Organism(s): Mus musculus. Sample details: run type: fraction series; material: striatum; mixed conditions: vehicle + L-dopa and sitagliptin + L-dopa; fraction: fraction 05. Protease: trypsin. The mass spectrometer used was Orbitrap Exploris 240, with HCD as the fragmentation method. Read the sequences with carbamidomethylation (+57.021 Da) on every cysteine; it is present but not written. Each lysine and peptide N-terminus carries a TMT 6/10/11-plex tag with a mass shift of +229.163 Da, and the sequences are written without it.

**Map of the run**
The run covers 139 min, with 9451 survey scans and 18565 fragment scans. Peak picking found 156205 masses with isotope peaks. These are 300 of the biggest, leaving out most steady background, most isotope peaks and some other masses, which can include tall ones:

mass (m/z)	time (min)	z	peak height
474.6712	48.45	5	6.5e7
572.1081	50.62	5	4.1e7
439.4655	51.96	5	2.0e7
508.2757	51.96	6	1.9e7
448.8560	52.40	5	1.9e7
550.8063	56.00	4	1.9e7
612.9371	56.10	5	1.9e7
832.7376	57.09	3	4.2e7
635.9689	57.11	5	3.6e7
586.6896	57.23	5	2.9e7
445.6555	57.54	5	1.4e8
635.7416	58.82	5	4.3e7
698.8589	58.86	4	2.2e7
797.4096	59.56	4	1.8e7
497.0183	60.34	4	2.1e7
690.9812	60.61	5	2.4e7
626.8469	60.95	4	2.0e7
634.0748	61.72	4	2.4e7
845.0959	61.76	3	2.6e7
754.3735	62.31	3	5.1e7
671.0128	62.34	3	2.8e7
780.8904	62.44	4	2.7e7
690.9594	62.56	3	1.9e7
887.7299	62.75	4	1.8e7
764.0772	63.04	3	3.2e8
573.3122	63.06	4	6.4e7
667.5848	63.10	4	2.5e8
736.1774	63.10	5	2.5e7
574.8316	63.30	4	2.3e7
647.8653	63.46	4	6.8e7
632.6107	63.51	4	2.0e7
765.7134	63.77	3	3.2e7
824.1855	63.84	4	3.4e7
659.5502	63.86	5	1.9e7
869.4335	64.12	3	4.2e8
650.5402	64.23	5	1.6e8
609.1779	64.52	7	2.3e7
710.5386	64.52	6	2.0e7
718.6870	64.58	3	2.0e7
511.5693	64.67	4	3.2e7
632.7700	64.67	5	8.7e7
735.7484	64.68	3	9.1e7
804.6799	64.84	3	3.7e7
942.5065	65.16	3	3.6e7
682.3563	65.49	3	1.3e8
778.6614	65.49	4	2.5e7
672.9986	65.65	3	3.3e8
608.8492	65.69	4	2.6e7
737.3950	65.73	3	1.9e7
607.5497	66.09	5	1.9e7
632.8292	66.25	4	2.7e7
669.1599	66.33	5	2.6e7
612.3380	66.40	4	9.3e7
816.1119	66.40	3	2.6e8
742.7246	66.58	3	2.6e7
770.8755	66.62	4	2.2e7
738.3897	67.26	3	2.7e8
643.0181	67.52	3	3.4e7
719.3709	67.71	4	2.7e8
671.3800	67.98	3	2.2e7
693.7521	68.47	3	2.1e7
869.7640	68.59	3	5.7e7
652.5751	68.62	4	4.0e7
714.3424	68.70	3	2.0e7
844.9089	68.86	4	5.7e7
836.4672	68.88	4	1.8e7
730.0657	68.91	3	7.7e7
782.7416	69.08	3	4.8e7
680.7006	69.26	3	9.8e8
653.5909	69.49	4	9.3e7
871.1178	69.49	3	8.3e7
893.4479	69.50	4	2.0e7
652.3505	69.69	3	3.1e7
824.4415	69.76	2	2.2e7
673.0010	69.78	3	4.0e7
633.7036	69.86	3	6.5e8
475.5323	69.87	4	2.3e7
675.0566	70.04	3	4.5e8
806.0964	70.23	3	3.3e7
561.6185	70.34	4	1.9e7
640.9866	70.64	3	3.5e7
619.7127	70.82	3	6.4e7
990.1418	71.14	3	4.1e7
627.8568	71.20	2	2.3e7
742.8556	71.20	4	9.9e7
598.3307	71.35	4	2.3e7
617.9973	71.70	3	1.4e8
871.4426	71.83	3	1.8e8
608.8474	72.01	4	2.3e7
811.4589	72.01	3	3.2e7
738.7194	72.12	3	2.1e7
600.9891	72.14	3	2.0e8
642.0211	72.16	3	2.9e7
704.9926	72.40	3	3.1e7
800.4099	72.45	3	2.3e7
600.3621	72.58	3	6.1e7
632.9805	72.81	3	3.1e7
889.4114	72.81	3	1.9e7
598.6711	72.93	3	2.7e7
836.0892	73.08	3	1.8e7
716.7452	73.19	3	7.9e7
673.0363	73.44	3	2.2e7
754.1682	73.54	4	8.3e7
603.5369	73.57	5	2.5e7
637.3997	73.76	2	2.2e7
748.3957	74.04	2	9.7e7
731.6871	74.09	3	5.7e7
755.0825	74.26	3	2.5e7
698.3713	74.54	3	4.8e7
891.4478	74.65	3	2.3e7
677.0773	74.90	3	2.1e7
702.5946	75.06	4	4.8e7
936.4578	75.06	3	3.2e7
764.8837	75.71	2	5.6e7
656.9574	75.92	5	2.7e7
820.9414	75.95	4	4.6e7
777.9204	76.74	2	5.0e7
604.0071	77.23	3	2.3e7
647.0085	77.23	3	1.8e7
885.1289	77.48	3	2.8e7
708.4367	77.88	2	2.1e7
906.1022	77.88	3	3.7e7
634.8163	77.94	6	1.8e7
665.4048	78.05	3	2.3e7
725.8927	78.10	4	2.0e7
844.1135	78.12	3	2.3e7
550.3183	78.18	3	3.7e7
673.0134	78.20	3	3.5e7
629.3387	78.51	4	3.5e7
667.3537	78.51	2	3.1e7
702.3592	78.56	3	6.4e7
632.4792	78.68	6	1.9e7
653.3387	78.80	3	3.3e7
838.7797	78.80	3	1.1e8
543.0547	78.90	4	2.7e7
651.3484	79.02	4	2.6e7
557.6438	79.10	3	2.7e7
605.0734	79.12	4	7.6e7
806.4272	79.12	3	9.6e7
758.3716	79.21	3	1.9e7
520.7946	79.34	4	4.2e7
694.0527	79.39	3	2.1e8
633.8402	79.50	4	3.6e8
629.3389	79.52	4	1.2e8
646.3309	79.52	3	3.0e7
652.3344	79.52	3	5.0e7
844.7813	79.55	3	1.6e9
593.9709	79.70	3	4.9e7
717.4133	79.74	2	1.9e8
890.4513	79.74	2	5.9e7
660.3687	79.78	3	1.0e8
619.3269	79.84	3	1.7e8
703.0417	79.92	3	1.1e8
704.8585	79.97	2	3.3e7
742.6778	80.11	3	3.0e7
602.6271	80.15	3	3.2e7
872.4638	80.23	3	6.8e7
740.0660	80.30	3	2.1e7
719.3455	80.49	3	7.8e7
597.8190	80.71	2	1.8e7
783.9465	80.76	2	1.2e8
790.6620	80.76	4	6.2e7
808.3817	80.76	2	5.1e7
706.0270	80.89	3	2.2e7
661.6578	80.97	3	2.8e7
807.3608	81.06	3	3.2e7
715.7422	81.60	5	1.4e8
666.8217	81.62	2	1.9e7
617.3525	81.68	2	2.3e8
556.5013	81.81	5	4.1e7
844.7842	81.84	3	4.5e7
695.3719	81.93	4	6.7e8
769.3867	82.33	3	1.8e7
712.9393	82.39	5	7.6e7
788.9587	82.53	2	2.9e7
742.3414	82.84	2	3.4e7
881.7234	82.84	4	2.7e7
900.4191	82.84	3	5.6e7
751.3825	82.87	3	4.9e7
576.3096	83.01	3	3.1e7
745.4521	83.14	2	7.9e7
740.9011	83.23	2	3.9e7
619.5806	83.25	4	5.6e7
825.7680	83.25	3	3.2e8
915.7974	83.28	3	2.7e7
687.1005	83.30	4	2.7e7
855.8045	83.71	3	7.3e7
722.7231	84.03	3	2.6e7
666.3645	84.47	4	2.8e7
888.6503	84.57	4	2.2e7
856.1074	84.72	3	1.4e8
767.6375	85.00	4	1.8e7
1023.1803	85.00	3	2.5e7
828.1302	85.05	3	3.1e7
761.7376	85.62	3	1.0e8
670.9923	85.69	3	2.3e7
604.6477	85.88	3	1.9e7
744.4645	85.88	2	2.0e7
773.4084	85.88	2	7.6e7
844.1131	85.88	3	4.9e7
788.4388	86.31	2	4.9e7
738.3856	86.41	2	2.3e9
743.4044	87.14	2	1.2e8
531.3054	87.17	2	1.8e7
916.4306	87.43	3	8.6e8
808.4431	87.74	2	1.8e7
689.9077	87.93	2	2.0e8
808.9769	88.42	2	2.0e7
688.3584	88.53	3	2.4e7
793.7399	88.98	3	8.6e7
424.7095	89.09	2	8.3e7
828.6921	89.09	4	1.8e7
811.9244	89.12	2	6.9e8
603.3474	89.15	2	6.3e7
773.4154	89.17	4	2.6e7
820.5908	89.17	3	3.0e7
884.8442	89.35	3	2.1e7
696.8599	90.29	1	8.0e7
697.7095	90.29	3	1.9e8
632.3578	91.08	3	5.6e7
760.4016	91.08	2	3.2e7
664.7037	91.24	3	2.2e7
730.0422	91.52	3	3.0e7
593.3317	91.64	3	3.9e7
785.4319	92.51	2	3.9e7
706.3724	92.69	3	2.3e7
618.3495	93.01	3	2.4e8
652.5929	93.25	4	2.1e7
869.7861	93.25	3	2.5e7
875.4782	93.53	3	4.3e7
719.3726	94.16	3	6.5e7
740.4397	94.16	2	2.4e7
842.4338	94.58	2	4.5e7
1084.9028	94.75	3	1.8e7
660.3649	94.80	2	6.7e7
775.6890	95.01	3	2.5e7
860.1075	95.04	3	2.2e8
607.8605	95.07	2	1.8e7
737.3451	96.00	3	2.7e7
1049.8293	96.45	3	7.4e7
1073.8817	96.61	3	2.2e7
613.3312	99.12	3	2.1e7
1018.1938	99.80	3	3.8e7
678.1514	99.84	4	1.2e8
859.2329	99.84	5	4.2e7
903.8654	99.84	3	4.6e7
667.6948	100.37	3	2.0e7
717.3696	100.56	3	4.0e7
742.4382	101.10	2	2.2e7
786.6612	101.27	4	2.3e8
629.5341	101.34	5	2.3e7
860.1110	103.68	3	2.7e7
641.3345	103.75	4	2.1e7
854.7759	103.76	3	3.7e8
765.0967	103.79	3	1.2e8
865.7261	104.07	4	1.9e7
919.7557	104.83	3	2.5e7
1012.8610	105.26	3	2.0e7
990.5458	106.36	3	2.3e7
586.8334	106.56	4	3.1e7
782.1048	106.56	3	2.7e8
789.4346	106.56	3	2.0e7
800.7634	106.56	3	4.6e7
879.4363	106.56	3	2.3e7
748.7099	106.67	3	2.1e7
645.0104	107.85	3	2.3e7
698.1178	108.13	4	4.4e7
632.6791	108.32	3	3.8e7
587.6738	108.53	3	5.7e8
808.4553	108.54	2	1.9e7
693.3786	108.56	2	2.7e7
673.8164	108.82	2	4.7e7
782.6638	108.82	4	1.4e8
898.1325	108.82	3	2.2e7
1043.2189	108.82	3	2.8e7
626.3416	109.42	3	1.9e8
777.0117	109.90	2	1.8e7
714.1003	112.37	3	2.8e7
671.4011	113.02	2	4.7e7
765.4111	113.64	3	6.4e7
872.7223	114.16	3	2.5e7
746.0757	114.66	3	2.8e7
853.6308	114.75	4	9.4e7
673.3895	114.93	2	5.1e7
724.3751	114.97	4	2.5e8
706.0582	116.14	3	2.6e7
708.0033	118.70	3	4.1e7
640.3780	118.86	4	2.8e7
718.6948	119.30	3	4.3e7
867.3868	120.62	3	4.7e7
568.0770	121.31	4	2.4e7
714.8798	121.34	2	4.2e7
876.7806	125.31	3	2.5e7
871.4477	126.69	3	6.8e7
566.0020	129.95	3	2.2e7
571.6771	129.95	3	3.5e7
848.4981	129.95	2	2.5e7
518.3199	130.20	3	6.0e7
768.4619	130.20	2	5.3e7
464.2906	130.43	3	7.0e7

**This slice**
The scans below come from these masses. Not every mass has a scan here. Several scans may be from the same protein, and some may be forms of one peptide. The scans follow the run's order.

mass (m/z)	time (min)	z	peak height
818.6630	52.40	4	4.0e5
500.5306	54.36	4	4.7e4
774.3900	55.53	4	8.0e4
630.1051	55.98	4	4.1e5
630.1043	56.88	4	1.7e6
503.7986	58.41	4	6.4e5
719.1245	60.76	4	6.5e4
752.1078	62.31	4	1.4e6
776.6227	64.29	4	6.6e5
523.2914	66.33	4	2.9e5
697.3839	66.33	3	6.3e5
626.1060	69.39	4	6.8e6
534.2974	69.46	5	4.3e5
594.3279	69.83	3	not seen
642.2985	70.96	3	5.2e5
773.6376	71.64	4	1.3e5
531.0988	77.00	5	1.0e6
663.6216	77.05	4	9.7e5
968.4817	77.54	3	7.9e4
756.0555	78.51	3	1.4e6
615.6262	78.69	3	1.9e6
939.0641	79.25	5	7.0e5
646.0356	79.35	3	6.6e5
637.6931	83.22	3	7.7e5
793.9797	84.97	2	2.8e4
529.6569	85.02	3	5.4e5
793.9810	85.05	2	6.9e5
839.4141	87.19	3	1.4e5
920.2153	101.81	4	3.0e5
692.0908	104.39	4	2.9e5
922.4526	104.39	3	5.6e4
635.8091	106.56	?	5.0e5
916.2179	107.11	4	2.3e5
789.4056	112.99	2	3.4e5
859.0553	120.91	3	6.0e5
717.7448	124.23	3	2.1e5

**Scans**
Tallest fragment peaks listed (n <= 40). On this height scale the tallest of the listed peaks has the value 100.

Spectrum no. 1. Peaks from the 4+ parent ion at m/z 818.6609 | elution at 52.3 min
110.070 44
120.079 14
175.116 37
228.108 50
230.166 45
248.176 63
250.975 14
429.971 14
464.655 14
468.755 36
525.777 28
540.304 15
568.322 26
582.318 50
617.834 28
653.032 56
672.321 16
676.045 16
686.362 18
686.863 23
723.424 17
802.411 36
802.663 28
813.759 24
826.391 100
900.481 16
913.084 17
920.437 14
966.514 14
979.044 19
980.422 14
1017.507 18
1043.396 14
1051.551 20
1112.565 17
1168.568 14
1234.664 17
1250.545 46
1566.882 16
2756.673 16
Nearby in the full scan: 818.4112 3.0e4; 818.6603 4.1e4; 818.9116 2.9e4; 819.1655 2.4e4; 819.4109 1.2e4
Peak identities: no assignments
Best hit: unidentified

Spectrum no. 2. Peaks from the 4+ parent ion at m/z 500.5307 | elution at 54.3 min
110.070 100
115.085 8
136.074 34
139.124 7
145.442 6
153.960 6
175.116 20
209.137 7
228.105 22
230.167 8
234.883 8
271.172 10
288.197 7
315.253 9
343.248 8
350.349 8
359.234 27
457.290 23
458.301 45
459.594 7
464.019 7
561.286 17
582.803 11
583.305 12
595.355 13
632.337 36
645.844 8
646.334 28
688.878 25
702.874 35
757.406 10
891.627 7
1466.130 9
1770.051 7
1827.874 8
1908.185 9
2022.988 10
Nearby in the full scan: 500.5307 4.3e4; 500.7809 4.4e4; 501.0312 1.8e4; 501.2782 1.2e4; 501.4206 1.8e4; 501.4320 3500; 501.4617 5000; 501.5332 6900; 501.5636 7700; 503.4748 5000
Peak identities: y1 175.12, y2 288.20, y3 359.23, y4 458.30, y5 595.36, b1 343.25, b2 457.29, b7++ 561.29, b9++ 646.33, b10++ 702.87, y2-NH3 271.17, a1 315.25, immonium H 110.07, immonium Y 136.07, intact tag 230.17
Best hit: INYTEDRAVLHVALR
Est. probability: 99%

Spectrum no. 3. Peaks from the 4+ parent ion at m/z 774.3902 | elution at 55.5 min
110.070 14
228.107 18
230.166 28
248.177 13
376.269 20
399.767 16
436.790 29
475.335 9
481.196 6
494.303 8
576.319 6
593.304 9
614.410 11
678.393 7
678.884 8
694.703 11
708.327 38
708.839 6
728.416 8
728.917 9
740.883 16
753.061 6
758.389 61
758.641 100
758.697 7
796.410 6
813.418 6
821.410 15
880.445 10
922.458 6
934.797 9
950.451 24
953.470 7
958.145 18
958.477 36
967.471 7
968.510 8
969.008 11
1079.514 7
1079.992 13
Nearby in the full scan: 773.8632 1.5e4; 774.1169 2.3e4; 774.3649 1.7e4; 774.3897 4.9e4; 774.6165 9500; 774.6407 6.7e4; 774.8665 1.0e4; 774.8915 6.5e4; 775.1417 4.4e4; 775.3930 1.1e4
Peak identities: y1 376.27, y2 475.34, y5++ 436.79, y6++ 494.30, y18+++ 796.41, b3 593.30, b4 708.33, b5 821.41, b6 950.45, y3-NH3 614.41, a6 922.46, precursor-CH4SO++++ 758.39, intact tag 230.17, precursor-CH4SO++++ isotope 758.64
Best hit: YAEDLEQPERDVATNM[Oxidation]DQIRVK
Est. probability: 90%

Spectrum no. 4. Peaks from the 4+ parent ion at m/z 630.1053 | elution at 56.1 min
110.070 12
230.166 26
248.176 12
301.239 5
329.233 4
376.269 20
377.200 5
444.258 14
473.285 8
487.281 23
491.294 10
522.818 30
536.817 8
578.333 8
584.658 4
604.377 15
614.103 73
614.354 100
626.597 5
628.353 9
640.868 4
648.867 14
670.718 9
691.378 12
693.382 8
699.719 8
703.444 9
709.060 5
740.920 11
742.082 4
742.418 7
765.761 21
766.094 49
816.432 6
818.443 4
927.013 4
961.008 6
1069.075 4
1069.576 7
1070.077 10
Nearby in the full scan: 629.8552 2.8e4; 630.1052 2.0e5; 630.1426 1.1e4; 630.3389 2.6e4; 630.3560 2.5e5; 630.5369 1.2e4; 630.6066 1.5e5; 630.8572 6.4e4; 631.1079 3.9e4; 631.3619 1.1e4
Peak identities: y1 376.27, y2 491.29, y3 604.38, y4 703.44, b1 329.23, b2 444.26, b5++ 487.28, b6++ 536.82, y9-H2O++ 640.87, a1 301.24, a3 473.29, precursor-CH4SO++++ 614.10, intact tag 230.17, precursor-CH4SO++++ isotope 614.35
Best hit: VDGKDVM[Oxidation]PEVNRVLDK
Est. probability: 99%

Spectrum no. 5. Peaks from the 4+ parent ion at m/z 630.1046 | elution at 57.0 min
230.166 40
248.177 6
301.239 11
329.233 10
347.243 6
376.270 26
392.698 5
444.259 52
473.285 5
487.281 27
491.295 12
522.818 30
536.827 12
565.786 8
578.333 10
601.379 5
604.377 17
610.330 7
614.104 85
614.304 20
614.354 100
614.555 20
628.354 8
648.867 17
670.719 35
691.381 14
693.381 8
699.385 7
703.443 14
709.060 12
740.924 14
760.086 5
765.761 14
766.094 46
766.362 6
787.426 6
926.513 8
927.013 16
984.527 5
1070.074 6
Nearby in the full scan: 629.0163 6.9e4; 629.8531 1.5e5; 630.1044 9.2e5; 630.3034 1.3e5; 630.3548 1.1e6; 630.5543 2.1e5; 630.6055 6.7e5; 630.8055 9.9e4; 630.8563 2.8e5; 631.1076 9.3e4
Same precursor as scan 4. Shared peaks include that scan's b1, b2, b5++, y1, y2, y3 and y4.
Peak identities: y1 376.27, y2 491.30, y3 604.38, y4 703.44, y7++ 536.83, b1 329.23, b2 444.26, b5++ 487.28, b7++ 610.33, a1 301.24, a3 473.29, precursor-CH4SO++++ 614.10, intact tag 230.17, precursor-CH4SO++++ isotope 614.35
Best hit: VDGKDVM[Oxidation]PEVNRVLDK
Est. probability: 99%

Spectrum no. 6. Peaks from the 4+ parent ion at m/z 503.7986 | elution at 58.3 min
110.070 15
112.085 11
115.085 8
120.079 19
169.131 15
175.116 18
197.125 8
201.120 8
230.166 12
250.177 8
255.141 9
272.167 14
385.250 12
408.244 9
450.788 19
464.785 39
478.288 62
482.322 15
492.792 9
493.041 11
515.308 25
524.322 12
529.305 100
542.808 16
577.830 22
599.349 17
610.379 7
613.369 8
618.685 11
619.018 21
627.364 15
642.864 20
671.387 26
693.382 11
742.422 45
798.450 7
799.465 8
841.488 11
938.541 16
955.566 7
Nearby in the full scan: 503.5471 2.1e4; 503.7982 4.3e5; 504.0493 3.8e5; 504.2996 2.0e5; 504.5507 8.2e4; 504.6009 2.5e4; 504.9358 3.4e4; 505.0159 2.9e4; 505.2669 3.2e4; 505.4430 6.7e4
Peak identities: y1 175.12, y2 272.17, y3 385.25, y8 955.57, y8++ 478.29, y9++ 542.81, y10++ 599.35, y11++ 642.86, y12++ 693.38, b2++ 250.18, b5++ 408.24, b6++ 464.79, b7++ 529.31, b8++ 577.83, b9++ 627.36, y2-NH3 255.14, y4-NH3 524.32, y5-NH3 671.39, y6-NH3 742.42, y7-NH3 841.49, y8-NH3 938.54, b2-NH3 482.32, b3-NH3 610.38, b5-NH3 798.45, PV-CO internal 169.13, PV internal 197.13, SL internal 201.12, immonium R-NH3 112.09, immonium F 120.08, intact tag 230.17
Best hit: LRQTSLEPVAFRLPR
Est. probability: 99%

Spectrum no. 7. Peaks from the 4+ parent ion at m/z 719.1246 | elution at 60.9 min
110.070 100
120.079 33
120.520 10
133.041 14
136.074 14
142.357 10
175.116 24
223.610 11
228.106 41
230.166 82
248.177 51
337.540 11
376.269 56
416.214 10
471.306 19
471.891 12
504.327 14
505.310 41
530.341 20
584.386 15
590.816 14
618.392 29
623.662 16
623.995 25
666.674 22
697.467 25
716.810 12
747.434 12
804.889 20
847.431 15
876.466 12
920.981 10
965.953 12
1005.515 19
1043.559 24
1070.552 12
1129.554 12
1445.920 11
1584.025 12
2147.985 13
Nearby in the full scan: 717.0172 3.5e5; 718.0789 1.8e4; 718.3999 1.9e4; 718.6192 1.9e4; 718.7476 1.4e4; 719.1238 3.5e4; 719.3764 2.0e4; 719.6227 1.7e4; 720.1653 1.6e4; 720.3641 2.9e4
Peak identities: y1 376.27, y2 505.31, y3 618.39, y4 747.43, y5 876.47, y6 1005.52, y10++ 847.43, b2 471.31, b3 584.39, b4 697.47, b7 1043.56, b8++ 590.82, b12+++ 623.66, b13+++ 666.67, immonium H 110.07, immonium C(cam) 133.04, intact tag 230.17, b12+++ isotope 624.00
Best hit: LQLLCGEHKSEN[Deamidated]EEELEK
Est. probability: 90%

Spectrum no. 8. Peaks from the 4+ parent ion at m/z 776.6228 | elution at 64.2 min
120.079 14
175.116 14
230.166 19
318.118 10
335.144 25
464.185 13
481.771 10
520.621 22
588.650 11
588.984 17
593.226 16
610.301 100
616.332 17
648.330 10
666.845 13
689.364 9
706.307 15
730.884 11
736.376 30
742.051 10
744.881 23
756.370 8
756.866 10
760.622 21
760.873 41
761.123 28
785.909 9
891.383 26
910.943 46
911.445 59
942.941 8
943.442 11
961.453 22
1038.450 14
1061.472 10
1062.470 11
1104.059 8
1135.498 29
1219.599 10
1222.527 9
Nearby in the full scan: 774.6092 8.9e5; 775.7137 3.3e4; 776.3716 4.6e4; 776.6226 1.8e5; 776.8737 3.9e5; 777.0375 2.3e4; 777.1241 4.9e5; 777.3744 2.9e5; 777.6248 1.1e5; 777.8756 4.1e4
Peak identities: y1 175.12, y2 335.14, y3 464.19, y4 593.23, y5 706.31, y7 891.38, y8 1038.45, y9 1135.50, y10 1222.53, y15++ 942.94, b6 1219.60, b6++ 610.30, b7++ 666.85, y2-NH3 318.12, y15-CH4SO++ 910.94, b8-NH3++ 736.38, b9-NH3++ 785.91, precursor-CH4SO++++ 760.62, immonium F 120.08, intact tag 230.17, precursor-CH4SO++++ isotope 760.87, precursor-CH4SO++++ 2nd isotope 761.12, y15-CH4SO++ isotope 911.45, y15++ isotope 943.44
Best hit: KCNENDIRVM[Oxidation]FSPFGQIEECR
Est. probability: 99%

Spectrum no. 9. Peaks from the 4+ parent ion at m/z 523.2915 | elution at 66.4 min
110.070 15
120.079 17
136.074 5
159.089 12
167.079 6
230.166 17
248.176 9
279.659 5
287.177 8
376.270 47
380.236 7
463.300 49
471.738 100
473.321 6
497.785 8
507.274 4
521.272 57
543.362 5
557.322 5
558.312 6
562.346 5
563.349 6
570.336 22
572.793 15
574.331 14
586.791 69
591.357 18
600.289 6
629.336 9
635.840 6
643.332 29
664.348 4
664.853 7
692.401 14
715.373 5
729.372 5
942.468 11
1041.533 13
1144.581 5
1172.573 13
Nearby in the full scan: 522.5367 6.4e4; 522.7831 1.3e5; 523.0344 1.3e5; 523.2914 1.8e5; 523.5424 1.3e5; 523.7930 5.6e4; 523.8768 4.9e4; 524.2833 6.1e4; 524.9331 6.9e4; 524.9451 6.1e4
Peak identities: y1 376.27, y2 463.30, y3 591.36, y4 692.40, b3 558.31, b3++ 279.66, b7 942.47, b7++ 471.74, b8 1041.53, b8++ 521.27, b9 1172.57, b9++ 586.79, b10++ 643.33, y3-NH3 574.33, y3-H2O++ 287.18, a9 1144.58, intact tag 230.17
Best hit: GRDPTADVMLLTQSK
Est. probability: 99%

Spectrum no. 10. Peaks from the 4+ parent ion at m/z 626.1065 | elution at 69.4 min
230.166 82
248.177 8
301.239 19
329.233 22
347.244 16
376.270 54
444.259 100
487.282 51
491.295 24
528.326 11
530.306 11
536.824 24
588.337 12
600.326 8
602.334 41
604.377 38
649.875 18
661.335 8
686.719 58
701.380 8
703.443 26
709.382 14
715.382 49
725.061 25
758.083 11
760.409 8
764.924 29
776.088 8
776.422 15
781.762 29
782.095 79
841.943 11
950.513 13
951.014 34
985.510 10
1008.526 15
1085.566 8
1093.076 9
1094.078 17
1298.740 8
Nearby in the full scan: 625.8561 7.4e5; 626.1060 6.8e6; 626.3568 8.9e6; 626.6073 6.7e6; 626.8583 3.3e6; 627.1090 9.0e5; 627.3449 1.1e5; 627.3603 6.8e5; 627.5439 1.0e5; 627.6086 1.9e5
Against scan 5, this peptide measures about 15.99 Da lighter. Recurring here: that scan's b1, b2, b5++, y1, y2, y3 and y4. Moved by the same mass, divided by the ion's charge: scan 5's b7++ to 602.33.
Peak identities: y1 376.27, y2 491.30, y3 604.38, y4 703.44, y9 1298.74, y9++ 649.88, y14+++ 686.72, y15+++ 725.06, b1 329.23, b2 444.26, b5++ 487.28, b7++ 602.33, b9++ 715.38, b12+++ 600.33, b15+++ 709.38, a1 301.24, DGK internal 530.31, intact tag 230.17
Best hit: VDGKDVMPEVNRVLDK
Est. probability: 99%

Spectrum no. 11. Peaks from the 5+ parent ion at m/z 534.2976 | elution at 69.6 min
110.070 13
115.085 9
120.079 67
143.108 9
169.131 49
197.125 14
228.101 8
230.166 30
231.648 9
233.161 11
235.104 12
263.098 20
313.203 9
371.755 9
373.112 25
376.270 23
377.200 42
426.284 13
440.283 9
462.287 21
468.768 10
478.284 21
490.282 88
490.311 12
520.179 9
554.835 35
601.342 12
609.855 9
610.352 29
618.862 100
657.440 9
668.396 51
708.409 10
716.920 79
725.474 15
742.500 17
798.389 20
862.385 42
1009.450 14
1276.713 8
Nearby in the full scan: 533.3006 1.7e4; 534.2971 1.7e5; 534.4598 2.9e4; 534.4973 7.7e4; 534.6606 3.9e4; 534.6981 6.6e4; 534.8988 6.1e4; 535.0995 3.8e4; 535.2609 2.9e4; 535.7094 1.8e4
Peak identities: y1 376.27, y4 742.50, y4++ 371.76, y5++ 440.28, y7++ 554.84, y8++ 618.86, y9++ 668.40, y10++ 716.92, y10+++ 478.28, b1 377.20, b2 490.28, b5 862.39, b6 1009.45, y4-NH3 725.47, y8-H2O++ 609.86, y8-NH3++ 610.35, y10-NH3++ 708.41, b2-CH4SO 426.28, b5-CH4SO 798.39, a2 462.29, PV-CO internal 169.13, PV internal 197.13, DF-CO internal 235.10, DF internal 263.10, PCD internal 373.11, PCDF internal 520.18, immonium H 110.07, immonium F 120.08, intact tag 230.17
Best hit: M[Oxidation]IPCDFLIPVQTQHPIRK
Est. probability: 99%

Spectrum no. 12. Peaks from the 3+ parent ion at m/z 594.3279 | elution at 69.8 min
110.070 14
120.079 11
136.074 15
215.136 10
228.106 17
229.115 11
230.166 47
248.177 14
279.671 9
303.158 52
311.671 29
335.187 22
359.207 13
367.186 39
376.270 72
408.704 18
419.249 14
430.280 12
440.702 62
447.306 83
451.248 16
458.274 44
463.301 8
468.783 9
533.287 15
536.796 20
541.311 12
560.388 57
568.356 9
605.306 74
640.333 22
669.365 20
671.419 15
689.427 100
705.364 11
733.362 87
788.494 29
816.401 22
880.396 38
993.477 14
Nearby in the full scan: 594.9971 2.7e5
Peak identities: y1 376.27, y2 447.31, y3 560.39, y4 689.43, y5 788.49, b1 359.21, b2 458.27, b3 605.31, b4 733.36, b5 880.40, b6 993.48, y4-H2O 671.42, b3-CH4SO 541.31, b4-CH4SO 669.37, b5-CH4SO 816.40, a2 430.28, a4 705.36, VE internal 229.12, intact tag 230.17
Best hit: EVM[Oxidation]QM[Oxidation]LVELAK
Est. probability: 99%

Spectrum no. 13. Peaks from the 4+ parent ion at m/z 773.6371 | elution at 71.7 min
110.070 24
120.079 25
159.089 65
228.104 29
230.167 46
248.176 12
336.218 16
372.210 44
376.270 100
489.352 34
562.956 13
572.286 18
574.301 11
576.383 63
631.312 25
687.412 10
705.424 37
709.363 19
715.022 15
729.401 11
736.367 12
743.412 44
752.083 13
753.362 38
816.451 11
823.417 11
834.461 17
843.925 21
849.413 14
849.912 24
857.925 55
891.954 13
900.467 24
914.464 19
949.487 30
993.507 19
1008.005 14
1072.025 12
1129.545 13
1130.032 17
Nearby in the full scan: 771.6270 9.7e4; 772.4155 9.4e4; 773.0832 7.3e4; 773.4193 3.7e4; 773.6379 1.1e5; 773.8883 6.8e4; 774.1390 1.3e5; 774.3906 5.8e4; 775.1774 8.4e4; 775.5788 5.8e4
Peak identities: y1 376.27, y2 489.35, y3 576.38, y4 705.42, y5 834.46, y6 949.49, b4 743.41, b4++ 372.21, b8++ 631.31, b9++ 709.36, b12++ 857.93, b12+++ 572.29, b13++ 914.46, b15++ 1072.03, b15+++ 715.02, b16++ 1129.55, b16+++ 753.36, y4-H2O 687.41, y5-H2O 816.45, b10-NH3++ 736.37, b12-NH3++ 849.41, immonium F 120.08, immonium W 159.09, intact tag 230.17, b12-NH3++ isotope 849.91
Best hit: RLEDQFQN[Deamidated]RAPELWEDEESLK
Est. probability: 55%
Runners-up: RLEDQFQ[Deamidated]NRAPELWEDEESLK (confidence 25%); RLEDQ[Deamidated]FQNRAPELWEDEESLK (confidence 20%)
Localization is not certain.

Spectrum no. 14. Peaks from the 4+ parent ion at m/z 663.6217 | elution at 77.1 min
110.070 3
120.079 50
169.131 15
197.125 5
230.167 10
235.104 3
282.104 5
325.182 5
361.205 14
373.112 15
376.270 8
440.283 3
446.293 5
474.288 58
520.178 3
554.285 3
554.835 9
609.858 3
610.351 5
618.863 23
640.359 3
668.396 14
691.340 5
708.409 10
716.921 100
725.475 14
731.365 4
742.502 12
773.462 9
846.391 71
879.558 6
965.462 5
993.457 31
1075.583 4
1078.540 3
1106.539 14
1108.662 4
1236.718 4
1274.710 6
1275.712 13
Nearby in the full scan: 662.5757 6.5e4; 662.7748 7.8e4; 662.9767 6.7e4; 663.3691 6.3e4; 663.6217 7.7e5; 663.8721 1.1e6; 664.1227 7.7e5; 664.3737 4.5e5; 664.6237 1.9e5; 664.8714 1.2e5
Against scan 11, the neutral mass is about 15.99 Da lighter. The peaks in common include that scan's y1, y4, y5++, y7++, y8++, y9++ and y10++. Moved by the same mass: that scan's b1 to 361.21, b2 to 474.29, b5 to 846.39, b6 to 993.46.
Peak identities: y1 376.27, y4 742.50, y5 879.56, y5++ 440.28, y7 1108.66, y7++ 554.84, y8 1236.72, y8++ 618.86, y9++ 668.40, y10++ 716.92, y11++ 773.46, b1 361.21, b2 474.29, b4 731.37, b5 846.39, b6 993.46, b7 1106.54, y4-NH3 725.48, y8-H2O++ 609.86, y8-NH3++ 610.35, y10-NH3++ 708.41, a2 446.29, a6 965.46, a7 1078.54, PV-CO internal 169.13, PV internal 197.13, PVQ internal 325.18, PCD internal 373.11, PCDF internal 520.18, PVQTQ internal 554.29, PVQTQH internal 691.34, immonium H 110.07, immonium F 120.08, intact tag 230.17
Best hit: MIPCDFLIPVQTQHPIRK
Est. probability: 99%

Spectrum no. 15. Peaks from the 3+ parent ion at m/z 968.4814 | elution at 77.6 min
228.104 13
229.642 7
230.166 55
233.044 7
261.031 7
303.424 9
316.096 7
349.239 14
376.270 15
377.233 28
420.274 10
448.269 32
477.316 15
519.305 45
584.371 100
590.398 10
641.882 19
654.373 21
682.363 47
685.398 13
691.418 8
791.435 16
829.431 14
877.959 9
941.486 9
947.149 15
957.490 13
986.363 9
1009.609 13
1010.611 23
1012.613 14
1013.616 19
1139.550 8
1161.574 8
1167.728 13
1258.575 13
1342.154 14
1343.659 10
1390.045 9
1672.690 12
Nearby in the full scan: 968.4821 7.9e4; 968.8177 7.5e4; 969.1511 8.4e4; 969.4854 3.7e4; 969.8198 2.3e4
Peak identities: y1 376.27, y2 477.32, y3 590.40, y6 1167.73, y6++ 584.37, y7++ 641.88, y8++ 685.40, b1 377.23, b2 448.27, b3 519.31, b4 682.36, b5 829.43, b6 957.49, b9 1258.58, a1 349.24, a2 420.27, a4 654.37, precursor-CH4SO+++ 947.15, intact tag 230.17
Best hit: FAAYFQQ[Deamidated]GDM[Oxidation]ESN[Deamidated]GKYITK
Est. probability: 90%

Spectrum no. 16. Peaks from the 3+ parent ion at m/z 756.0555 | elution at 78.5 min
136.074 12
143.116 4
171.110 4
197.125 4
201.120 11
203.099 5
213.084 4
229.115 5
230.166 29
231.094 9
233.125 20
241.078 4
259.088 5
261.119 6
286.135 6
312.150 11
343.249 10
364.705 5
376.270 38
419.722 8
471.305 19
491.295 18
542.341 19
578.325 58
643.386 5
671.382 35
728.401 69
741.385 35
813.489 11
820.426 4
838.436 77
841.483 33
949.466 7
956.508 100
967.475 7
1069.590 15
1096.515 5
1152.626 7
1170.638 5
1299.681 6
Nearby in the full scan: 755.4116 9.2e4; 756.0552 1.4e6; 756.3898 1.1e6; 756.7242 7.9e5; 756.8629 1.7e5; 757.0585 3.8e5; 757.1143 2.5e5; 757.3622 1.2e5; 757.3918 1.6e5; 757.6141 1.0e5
Peak identities: y1 376.27, y2 491.30, y3 578.33, y4 741.39, y5 838.44, y5++ 419.72, y6 967.48, y7 1096.52, b1 343.25, b2 471.31, b3 542.34, b4 671.38, b5 728.40, b6 841.48, b7 956.51, b8 1069.59, b9 1170.64, b10 1299.68, y5-H2O 820.43, y6-H2O 949.47, b9-H2O 1152.63, a4 643.39, a6 813.49, GI-CO internal 143.12, GI internal 171.11, ID-CO internal 201.12, TE-CO internal 203.10, TE-H2O internal 213.08, ID internal 229.12, TE internal 231.09, PY-CO internal 233.13, EE-H2O internal 241.08, EE internal 259.09, PY internal 261.12, GID internal 286.14, immonium Y 136.07, intact tag 230.17
Best hit: LQAEGIDLTEEPYSDK
Est. probability: 99%

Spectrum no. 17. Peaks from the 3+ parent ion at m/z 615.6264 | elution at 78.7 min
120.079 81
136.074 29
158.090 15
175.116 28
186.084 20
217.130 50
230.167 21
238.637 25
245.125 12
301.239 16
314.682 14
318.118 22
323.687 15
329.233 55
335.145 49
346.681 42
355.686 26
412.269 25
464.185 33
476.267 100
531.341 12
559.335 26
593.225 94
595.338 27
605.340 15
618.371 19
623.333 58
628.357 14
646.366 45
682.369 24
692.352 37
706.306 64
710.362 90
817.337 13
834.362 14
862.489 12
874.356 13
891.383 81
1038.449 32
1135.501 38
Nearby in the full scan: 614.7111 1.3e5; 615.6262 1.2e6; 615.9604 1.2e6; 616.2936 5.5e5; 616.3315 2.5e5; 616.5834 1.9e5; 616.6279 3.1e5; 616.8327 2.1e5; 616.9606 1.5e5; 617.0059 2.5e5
Relative to scan 8, the neutral mass is about 1258.60 Da lighter. Recurring here: that scan's y1, y2, y3, y4, y5, y7, y8 and y9.
Peak identities: y1 175.12, y2 335.15, y3 464.19, y4 593.23, y5 706.31, y6 834.36, y7 891.38, y8 1038.45, y9 1135.50, b1 329.23, b2 476.27, b3 623.33, b4 710.36, y1-NH3 158.09, y2-NH3 318.12, y6-NH3 817.34, y7-NH3 874.36, b2-CH4SO 412.27, b3-CH4SO 559.34, b4-CH4SO 646.37, b4-H2O 692.35, a1 301.24, a3 595.34, a4 682.37, GQ internal 186.08, PF-CO internal 217.13, PF internal 245.13, immonium F 120.08, intact tag 230.17
Best hit: VM[Oxidation]FSPFGQIEECR
Est. probability: 99%

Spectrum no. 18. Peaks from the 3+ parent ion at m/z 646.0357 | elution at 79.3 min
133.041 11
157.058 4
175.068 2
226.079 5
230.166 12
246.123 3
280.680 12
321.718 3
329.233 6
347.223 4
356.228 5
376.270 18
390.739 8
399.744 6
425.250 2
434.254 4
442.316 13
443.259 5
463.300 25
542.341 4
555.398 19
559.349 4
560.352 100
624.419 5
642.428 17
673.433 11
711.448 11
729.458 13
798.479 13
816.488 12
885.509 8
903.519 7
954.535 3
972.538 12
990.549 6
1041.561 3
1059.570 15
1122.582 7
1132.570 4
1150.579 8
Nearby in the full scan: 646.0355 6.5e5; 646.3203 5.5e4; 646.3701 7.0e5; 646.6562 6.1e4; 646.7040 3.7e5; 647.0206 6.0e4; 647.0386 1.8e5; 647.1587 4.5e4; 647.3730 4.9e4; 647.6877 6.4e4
Peak identities: y1 376.27, y2 463.30, y3 560.35, y3++ 280.68, y4 673.43, b1 329.23, b2 442.32, b3 555.40, b4 642.43, b5 729.46, b6 816.49, b7 903.52, b8 990.55, b9 1150.58, y3-H2O 542.34, b4-H2O 624.42, b5-H2O 711.45, b6-H2O 798.48, b7-H2O 885.51, b8-H2O 972.54, b9-H2O 1132.57, a9 1122.58, SS-H2O internal 157.06, SS internal 175.07, immonium C(cam) 133.04, intact tag 230.17
Best hit: VILSSSSSCLLPSK
Est. probability: 99%

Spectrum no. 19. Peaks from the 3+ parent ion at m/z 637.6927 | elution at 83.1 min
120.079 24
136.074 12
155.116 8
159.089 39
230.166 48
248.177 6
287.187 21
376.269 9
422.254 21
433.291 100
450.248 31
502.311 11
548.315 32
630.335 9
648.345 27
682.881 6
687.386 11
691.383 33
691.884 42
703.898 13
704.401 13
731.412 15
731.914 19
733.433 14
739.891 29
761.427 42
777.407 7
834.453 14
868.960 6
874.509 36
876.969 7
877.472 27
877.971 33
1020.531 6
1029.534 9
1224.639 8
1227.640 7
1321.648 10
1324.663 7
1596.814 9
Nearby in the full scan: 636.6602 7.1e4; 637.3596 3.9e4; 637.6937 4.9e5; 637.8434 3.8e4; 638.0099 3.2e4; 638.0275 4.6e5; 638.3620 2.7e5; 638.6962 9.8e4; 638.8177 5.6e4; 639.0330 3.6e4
Peak identities: y1 376.27, y2 433.29, y3 548.32, y9++ 682.88, y10++ 731.41, b1 287.19, b2 450.25, b4 648.35, b5 761.43, b6 874.51, b10++ 739.89, y4-NH3 687.39, y5-NH3 834.45, y6-NH3 1020.53, b4-H2O 630.34, a2 422.25, a5 733.43, immonium F 120.08, immonium Y 136.07, immonium W 159.09, intact tag 230.17, y10++ isotope 731.91
Best hit: GYPTLLWFRDGK
Est. probability: 99%

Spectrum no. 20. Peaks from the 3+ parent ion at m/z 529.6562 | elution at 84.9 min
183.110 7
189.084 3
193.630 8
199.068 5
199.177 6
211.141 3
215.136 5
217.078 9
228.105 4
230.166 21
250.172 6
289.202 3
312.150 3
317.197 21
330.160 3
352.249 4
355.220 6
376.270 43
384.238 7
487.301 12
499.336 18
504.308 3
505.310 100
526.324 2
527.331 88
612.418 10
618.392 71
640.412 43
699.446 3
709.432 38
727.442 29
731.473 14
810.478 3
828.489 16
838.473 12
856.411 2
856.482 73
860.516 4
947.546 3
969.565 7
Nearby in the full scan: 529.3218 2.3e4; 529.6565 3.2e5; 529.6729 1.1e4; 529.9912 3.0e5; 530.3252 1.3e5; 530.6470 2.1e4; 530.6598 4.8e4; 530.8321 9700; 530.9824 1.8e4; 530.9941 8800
Peak identities: y1 376.27, y2 505.31, y3 618.39, y4 731.47, y5 860.52, y6 947.55, b1 317.20, b3 527.33, b4 640.41, b5 727.44, b6 856.48, b7 969.57, y2-H2O 487.30, b5-H2O 709.43, b6-H2O 838.47, a1 289.20, a3 499.34, a4 612.42, a5 699.45, a6 828.49, SE-CO internal 189.08, SE-H2O internal 199.07, PI internal 211.14, SE internal 217.08, ISE-H2O internal 312.15, ISE internal 330.16, intact tag 230.17
Best hit: SPIISEIIEK
Est. probability: 99%

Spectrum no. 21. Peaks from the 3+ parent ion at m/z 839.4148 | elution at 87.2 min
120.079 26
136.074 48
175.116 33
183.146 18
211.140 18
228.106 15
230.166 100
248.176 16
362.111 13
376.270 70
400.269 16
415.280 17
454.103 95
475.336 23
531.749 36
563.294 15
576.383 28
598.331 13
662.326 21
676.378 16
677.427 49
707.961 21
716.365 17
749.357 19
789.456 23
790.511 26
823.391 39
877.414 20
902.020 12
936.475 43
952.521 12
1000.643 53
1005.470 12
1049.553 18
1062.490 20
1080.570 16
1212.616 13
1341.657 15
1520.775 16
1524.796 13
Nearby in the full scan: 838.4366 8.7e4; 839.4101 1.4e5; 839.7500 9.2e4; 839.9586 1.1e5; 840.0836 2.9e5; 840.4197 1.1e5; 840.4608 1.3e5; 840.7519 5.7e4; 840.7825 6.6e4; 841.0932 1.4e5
Peak identities: y1 175.12, y7 823.39, y8 936.48, y9 1049.55, y10 1212.62, y11 1341.66, b2 400.27, b4 662.33, b5 749.36, b6 877.41, b7 1005.47, b8 1062.49, b4-CH4SO 598.33, immonium Y 136.07, intact tag 230.17
Best hit: AVM[Oxidation]N[Deamidated]SQQGIEYILSNQGYVR
Est. probability: 99%

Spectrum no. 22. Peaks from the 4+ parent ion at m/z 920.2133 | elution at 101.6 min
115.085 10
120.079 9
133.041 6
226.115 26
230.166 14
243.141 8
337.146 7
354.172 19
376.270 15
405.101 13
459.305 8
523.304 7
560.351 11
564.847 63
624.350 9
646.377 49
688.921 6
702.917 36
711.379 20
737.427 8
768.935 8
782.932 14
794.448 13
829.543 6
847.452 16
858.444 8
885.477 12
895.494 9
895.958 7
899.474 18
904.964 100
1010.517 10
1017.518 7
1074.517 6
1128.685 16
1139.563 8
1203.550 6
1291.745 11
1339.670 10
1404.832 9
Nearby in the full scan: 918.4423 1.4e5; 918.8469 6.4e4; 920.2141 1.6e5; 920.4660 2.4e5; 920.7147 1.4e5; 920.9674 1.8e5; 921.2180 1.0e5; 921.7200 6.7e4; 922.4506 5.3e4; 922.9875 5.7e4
Peak identities: y1 376.27, y2 523.30, y3 624.35, y4 711.38, y5 858.44, y7 1074.52, y8 1203.55, b3 829.54, b6 1128.69, b6++ 564.85, b7 1291.75, b7++ 646.38, b8 1404.83, b8++ 702.92, b9++ 782.93, b10++ 847.45, b11++ 904.96, b13++ 1017.52, y2-CH4SO 459.31, y3-CH4SO 560.35, y5-CH4SO 794.45, y6-CH4SO 895.49, y7-CH4SO 1010.52, y8-CH4SO 1139.56, y10-CH4SO 1339.67, b11-H2O++ 895.96, PQ internal 226.12, PQQ internal 354.17, CED internal 405.10, immonium F 120.08, immonium C(cam) 133.04, intact tag 230.17
Best hit: KLELADYLCEDPQQLSLEDTFSTM[Oxidation]K
Est. probability: 99%

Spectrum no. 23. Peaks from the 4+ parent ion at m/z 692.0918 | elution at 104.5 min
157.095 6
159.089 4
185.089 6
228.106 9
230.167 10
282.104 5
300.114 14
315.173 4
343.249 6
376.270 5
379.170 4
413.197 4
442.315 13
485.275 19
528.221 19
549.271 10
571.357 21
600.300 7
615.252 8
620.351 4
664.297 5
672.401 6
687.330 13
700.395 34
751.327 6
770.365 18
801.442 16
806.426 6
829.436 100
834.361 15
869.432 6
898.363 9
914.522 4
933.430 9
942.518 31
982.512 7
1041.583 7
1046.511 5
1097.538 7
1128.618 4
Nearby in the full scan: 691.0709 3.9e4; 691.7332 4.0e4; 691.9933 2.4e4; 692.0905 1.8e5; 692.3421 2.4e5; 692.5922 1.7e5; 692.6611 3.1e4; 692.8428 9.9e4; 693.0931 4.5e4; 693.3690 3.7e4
Peak identities: y3 379.17, y5 549.27, y6 664.30, y7 751.33, y8 898.36, b1 343.25, b2 442.32, b3 571.36, b4 700.40, b5 829.44, b6 942.52, b7 1041.58, b8 1128.62, y3-CH4SO 315.17, y5-CH4SO 485.28, y6-CH4SO 600.30, y7-CH4SO 687.33, y8-CH4SO 834.36, y9-CH4SO 933.43, y10-CH4SO 1046.51, a4 672.40, a5 801.44, a6 914.52, SP-CO internal 157.10, SP internal 185.09, PSD-H2O internal 282.10, PSD internal 300.11, PSDL internal 413.20, PSDLD internal 528.22, intact tag 230.17
Best hit: LVEEEIVSPSDLDLVM[Oxidation]SDGLGM[Oxidation]R
Est. probability: 99%

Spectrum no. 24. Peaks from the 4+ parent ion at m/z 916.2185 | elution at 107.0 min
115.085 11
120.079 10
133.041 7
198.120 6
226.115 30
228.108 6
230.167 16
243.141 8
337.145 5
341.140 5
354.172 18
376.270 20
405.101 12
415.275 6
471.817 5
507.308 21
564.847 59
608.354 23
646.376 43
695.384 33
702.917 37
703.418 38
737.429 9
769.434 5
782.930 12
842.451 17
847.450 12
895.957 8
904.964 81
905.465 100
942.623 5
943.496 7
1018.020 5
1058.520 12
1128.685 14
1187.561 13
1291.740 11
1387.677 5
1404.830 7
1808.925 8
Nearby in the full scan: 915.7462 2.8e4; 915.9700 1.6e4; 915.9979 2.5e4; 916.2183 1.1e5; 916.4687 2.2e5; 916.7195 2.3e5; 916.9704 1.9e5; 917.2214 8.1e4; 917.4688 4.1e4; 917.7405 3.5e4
Against scan 22, the neutral mass is about 15.98 Da lighter. Shared peaks include that scan's b7, b7++, b8, b8++, b9++, b10++, b11++ and y1. Moved by the same mass: scan 22's y4 to 695.38, y5 to 842.45, y7 to 1058.52, y8 to 1187.56.
Peak identities: y1 376.27, y2 507.31, y3 608.35, y4 695.38, y5 842.45, y6 943.50, y7 1058.52, y8 1187.56, y10 1387.68, b3++ 415.28, b4 942.62, b4++ 471.82, b6 1128.69, b6++ 564.85, b7 1291.74, b7++ 646.38, b8 1404.83, b8++ 702.92, b9++ 782.93, b10++ 847.45, b11 1808.93, b11++ 904.96, b11-H2O++ 895.96, PQ-CO internal 198.12, PQ internal 226.12, DPQ internal 341.14, PQQ internal 354.17, CED internal 405.10, immonium F 120.08, immonium C(cam) 133.04, intact tag 230.17, b8++ isotope 703.42, b11++ isotope 905.47
Best hit: KLELADYLCEDPQQLSLEDTFSTMK
Est. probability: 99%

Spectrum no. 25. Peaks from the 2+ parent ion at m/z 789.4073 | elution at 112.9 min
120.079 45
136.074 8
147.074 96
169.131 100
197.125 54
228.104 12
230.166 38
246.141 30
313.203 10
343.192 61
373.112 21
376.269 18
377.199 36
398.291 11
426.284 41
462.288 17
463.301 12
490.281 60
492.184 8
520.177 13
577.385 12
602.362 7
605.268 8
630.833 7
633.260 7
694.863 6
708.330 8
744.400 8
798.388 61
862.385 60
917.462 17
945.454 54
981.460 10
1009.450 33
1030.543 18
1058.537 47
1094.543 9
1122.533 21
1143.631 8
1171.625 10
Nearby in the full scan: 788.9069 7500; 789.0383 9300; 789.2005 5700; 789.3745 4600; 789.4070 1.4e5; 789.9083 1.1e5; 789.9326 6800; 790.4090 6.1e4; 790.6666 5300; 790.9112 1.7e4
Compared with scan 11, this peptide measures about 1089.65 Da lighter. Recurring here: that scan's b1, b2, b5 and b6.
Peak identities: y1 147.07, y2 246.14, y3 343.19, b1 377.20, b2 490.28, b5 862.39, b6 1009.45, b7 1122.53, b2-CH4SO 426.28, b5-CH4SO 798.39, b6-CH4SO 945.45, b7-CH4SO 1058.54, b8-CH4SO 1171.63, a2 462.29, a6 981.46, a7 1094.54, PV-CO internal 169.13, PV internal 197.13, PCD internal 373.11, PCDF internal 520.18, PCDFL internal 633.26, immonium F 120.08, intact tag 230.17
Best hit: M[Oxidation]IPCDFLIPVQ
Est. probability: 99%

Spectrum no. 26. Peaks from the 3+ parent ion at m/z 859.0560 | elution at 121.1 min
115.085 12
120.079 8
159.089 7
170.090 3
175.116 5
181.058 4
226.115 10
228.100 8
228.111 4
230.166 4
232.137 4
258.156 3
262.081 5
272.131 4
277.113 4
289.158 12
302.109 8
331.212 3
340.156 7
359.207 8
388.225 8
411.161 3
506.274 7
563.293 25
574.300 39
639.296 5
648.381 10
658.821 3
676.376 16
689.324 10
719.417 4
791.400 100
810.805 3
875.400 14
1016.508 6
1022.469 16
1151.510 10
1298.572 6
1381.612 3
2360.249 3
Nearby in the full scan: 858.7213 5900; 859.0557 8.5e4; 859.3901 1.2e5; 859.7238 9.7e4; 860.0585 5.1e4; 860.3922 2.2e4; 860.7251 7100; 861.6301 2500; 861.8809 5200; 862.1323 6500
Peak identities: y1 175.12, y2 232.14, y3 289.16, y4 388.23, y5 574.30, y6 689.32, y7 875.40, y8 1022.47, y9 1151.51, y10 1298.57, b1 359.21, b2 506.27, b3 563.29, b4 676.38, b5 791.40, b7 1016.51, y3-NH3 272.13, y11-CH4SO 1381.61, a1 331.21, a4 648.38, PQ internal 226.12, NM[Oxidation] internal 262.08, FE internal 277.11, WD internal 302.11, PQN internal 340.16, immonium F 120.08, immonium W 159.09, intact tag 230.17
Best hit: EFGIDPQNM[Oxidation]FEFWDWVGGR
Est. probability: 99%

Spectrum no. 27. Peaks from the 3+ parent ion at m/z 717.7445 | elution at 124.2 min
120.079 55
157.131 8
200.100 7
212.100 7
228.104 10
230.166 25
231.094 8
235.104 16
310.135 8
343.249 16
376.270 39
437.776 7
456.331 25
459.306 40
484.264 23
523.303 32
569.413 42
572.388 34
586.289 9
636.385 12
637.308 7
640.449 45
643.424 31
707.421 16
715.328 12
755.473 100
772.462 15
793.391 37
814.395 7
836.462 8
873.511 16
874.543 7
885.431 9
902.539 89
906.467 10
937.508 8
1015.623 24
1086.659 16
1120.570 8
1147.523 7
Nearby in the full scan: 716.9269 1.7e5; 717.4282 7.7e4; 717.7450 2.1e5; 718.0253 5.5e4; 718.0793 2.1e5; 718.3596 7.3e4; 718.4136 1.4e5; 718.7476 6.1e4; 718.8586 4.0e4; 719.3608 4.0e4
Peak identities: y1 376.27, y2 523.30, y3 636.39, y4 707.42, y5 836.46, y6 937.51, b1 343.25, b2 456.33, b3 569.41, b4 640.45, b5 755.47, b6 902.54, b7 1015.62, b8 1086.66, y2-CH4SO 459.31, y3-CH4SO 572.39, y4-CH4SO 643.42, y5-CH4SO 772.46, y6-CH4SO 873.51, a6 874.54, AQ internal 200.10, TE internal 231.09, immonium F 120.08, intact tag 230.17
Best hit: ILLAN[Deamidated]FLAQTEALM[Oxidation]K
Est. probability: 99%

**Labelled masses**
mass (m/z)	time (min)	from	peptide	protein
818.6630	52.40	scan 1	unassigned	-
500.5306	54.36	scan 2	INYTEDRAVLHVALR	Gpi (or a close relative)
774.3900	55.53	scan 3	YAEDLEQPERDVATNM[Oxidation]DQIRVK	Sash1
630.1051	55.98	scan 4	VDGKDVM[Oxidation]PEVNRVLDK	Gpi
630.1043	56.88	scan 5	VDGKDVM[Oxidation]PEVNRVLDK	Gpi
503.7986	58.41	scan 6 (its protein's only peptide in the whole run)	LRQTSLEPVAFRLPR	Coro7 (rests on one peptide)
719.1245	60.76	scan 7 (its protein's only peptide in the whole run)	LQLLCGEHKSEN[Deamidated]EEELEK	Mtx1 (rests on one peptide)
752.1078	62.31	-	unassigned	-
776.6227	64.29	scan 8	KCNENDIRVM[Oxidation]FSPFGQIEECR	Celf2
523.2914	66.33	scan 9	GRDPTADVMLLTQSK	Sash1
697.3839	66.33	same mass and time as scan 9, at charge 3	GRDPTADVMLLTQSK	Sash1
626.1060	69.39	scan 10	VDGKDVMPEVNRVLDK	Gpi
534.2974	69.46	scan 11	M[Oxidation]IPCDFLIPVQTQHPIRK	Gpi
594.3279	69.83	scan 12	EVM[Oxidation]QM[Oxidation]LVELAK	Gpi
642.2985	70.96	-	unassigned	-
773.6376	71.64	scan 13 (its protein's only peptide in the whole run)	RLEDQFQN[Deamidated]RAPELWEDEESLK (site uncertain)	Ptprn2 (rests on one peptide)
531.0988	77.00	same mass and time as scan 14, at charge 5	MIPCDFLIPVQTQHPIRK	Gpi
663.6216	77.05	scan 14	MIPCDFLIPVQTQHPIRK	Gpi
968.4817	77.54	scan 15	FAAYFQQ[Deamidated]GDM[Oxidation]ESN[Deamidated]GKYITK	Gpi
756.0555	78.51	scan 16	LQAEGIDLTEEPYSDK	Sash1
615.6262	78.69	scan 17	VM[Oxidation]FSPFGQIEECR	Celf2
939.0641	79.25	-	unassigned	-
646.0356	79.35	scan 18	VILSSSSSCLLPSK	Cryl1
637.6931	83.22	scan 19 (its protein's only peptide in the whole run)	GYPTLLWFRDGK	Txndc5 (rests on one peptide)
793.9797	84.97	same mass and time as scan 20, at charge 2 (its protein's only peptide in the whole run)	SPIISEIIEK	Tmem126b (rests on one peptide)
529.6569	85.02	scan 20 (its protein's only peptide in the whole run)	SPIISEIIEK	Tmem126b (rests on one peptide)
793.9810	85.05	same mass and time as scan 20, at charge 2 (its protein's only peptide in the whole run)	SPIISEIIEK	Tmem126b (rests on one peptide)
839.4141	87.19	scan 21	AVM[Oxidation]N[Deamidated]SQQGIEYILSNQGYVR	Inf2
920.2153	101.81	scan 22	KLELADYLCEDPQQLSLEDTFSTM[Oxidation]K	Inf2
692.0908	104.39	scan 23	LVEEEIVSPSDLDLVM[Oxidation]SDGLGM[Oxidation]R	Cryl1
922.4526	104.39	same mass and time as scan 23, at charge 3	LVEEEIVSPSDLDLVM[Oxidation]SDGLGM[Oxidation]R	Cryl1
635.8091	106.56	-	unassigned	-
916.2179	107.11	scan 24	KLELADYLCEDPQQLSLEDTFSTMK	Inf2
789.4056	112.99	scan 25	M[Oxidation]IPCDFLIPVQ	Gpi
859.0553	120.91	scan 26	EFGIDPQNM[Oxidation]FEFWDWVGGR	Gpi
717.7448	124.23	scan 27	ILLAN[Deamidated]FLAQTEALM[Oxidation]K	Gpi

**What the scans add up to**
- Scans 2, 4, 5, 10, 11, 12, 14, 15, 25, 26 and 27: 8 peptides of Glucose-6-phosphate isomerase (Gpi, P06745). These scans cover residues 63-73, 90-104, 113-128, 255-273, 348-366, 401-418 and 424-438 of its 558 residues. 1 of the peptides could also come from a close relative.
- Scans 3, 9 and 16: 3 peptides of SAM and SH3 domain-containing protein 1 (Sash1, P59808). These scans cover residues 875-889, 1084-1099 and 1113-1134 of its 1230 residues.
- Scans 8 and 17: 2 peptides of CUGBP, Elav-like family member 2 (Celf2, A0AAA9WVX7). These scans cover residues 149-169 of its 519 residues.
- Scans 18 and 23: 2 peptides of Lambda-crystallin homolog (Cryl1, Q99KP3). These scans cover residues 117-130 and 209-231 of its 319 residues.
- Scans 21, 22 and 24: 2 peptides of Inverted formin-2 (Inf2, Q0GNC1). These scans cover residues 107-126 and 923-947 of its 1273 residues.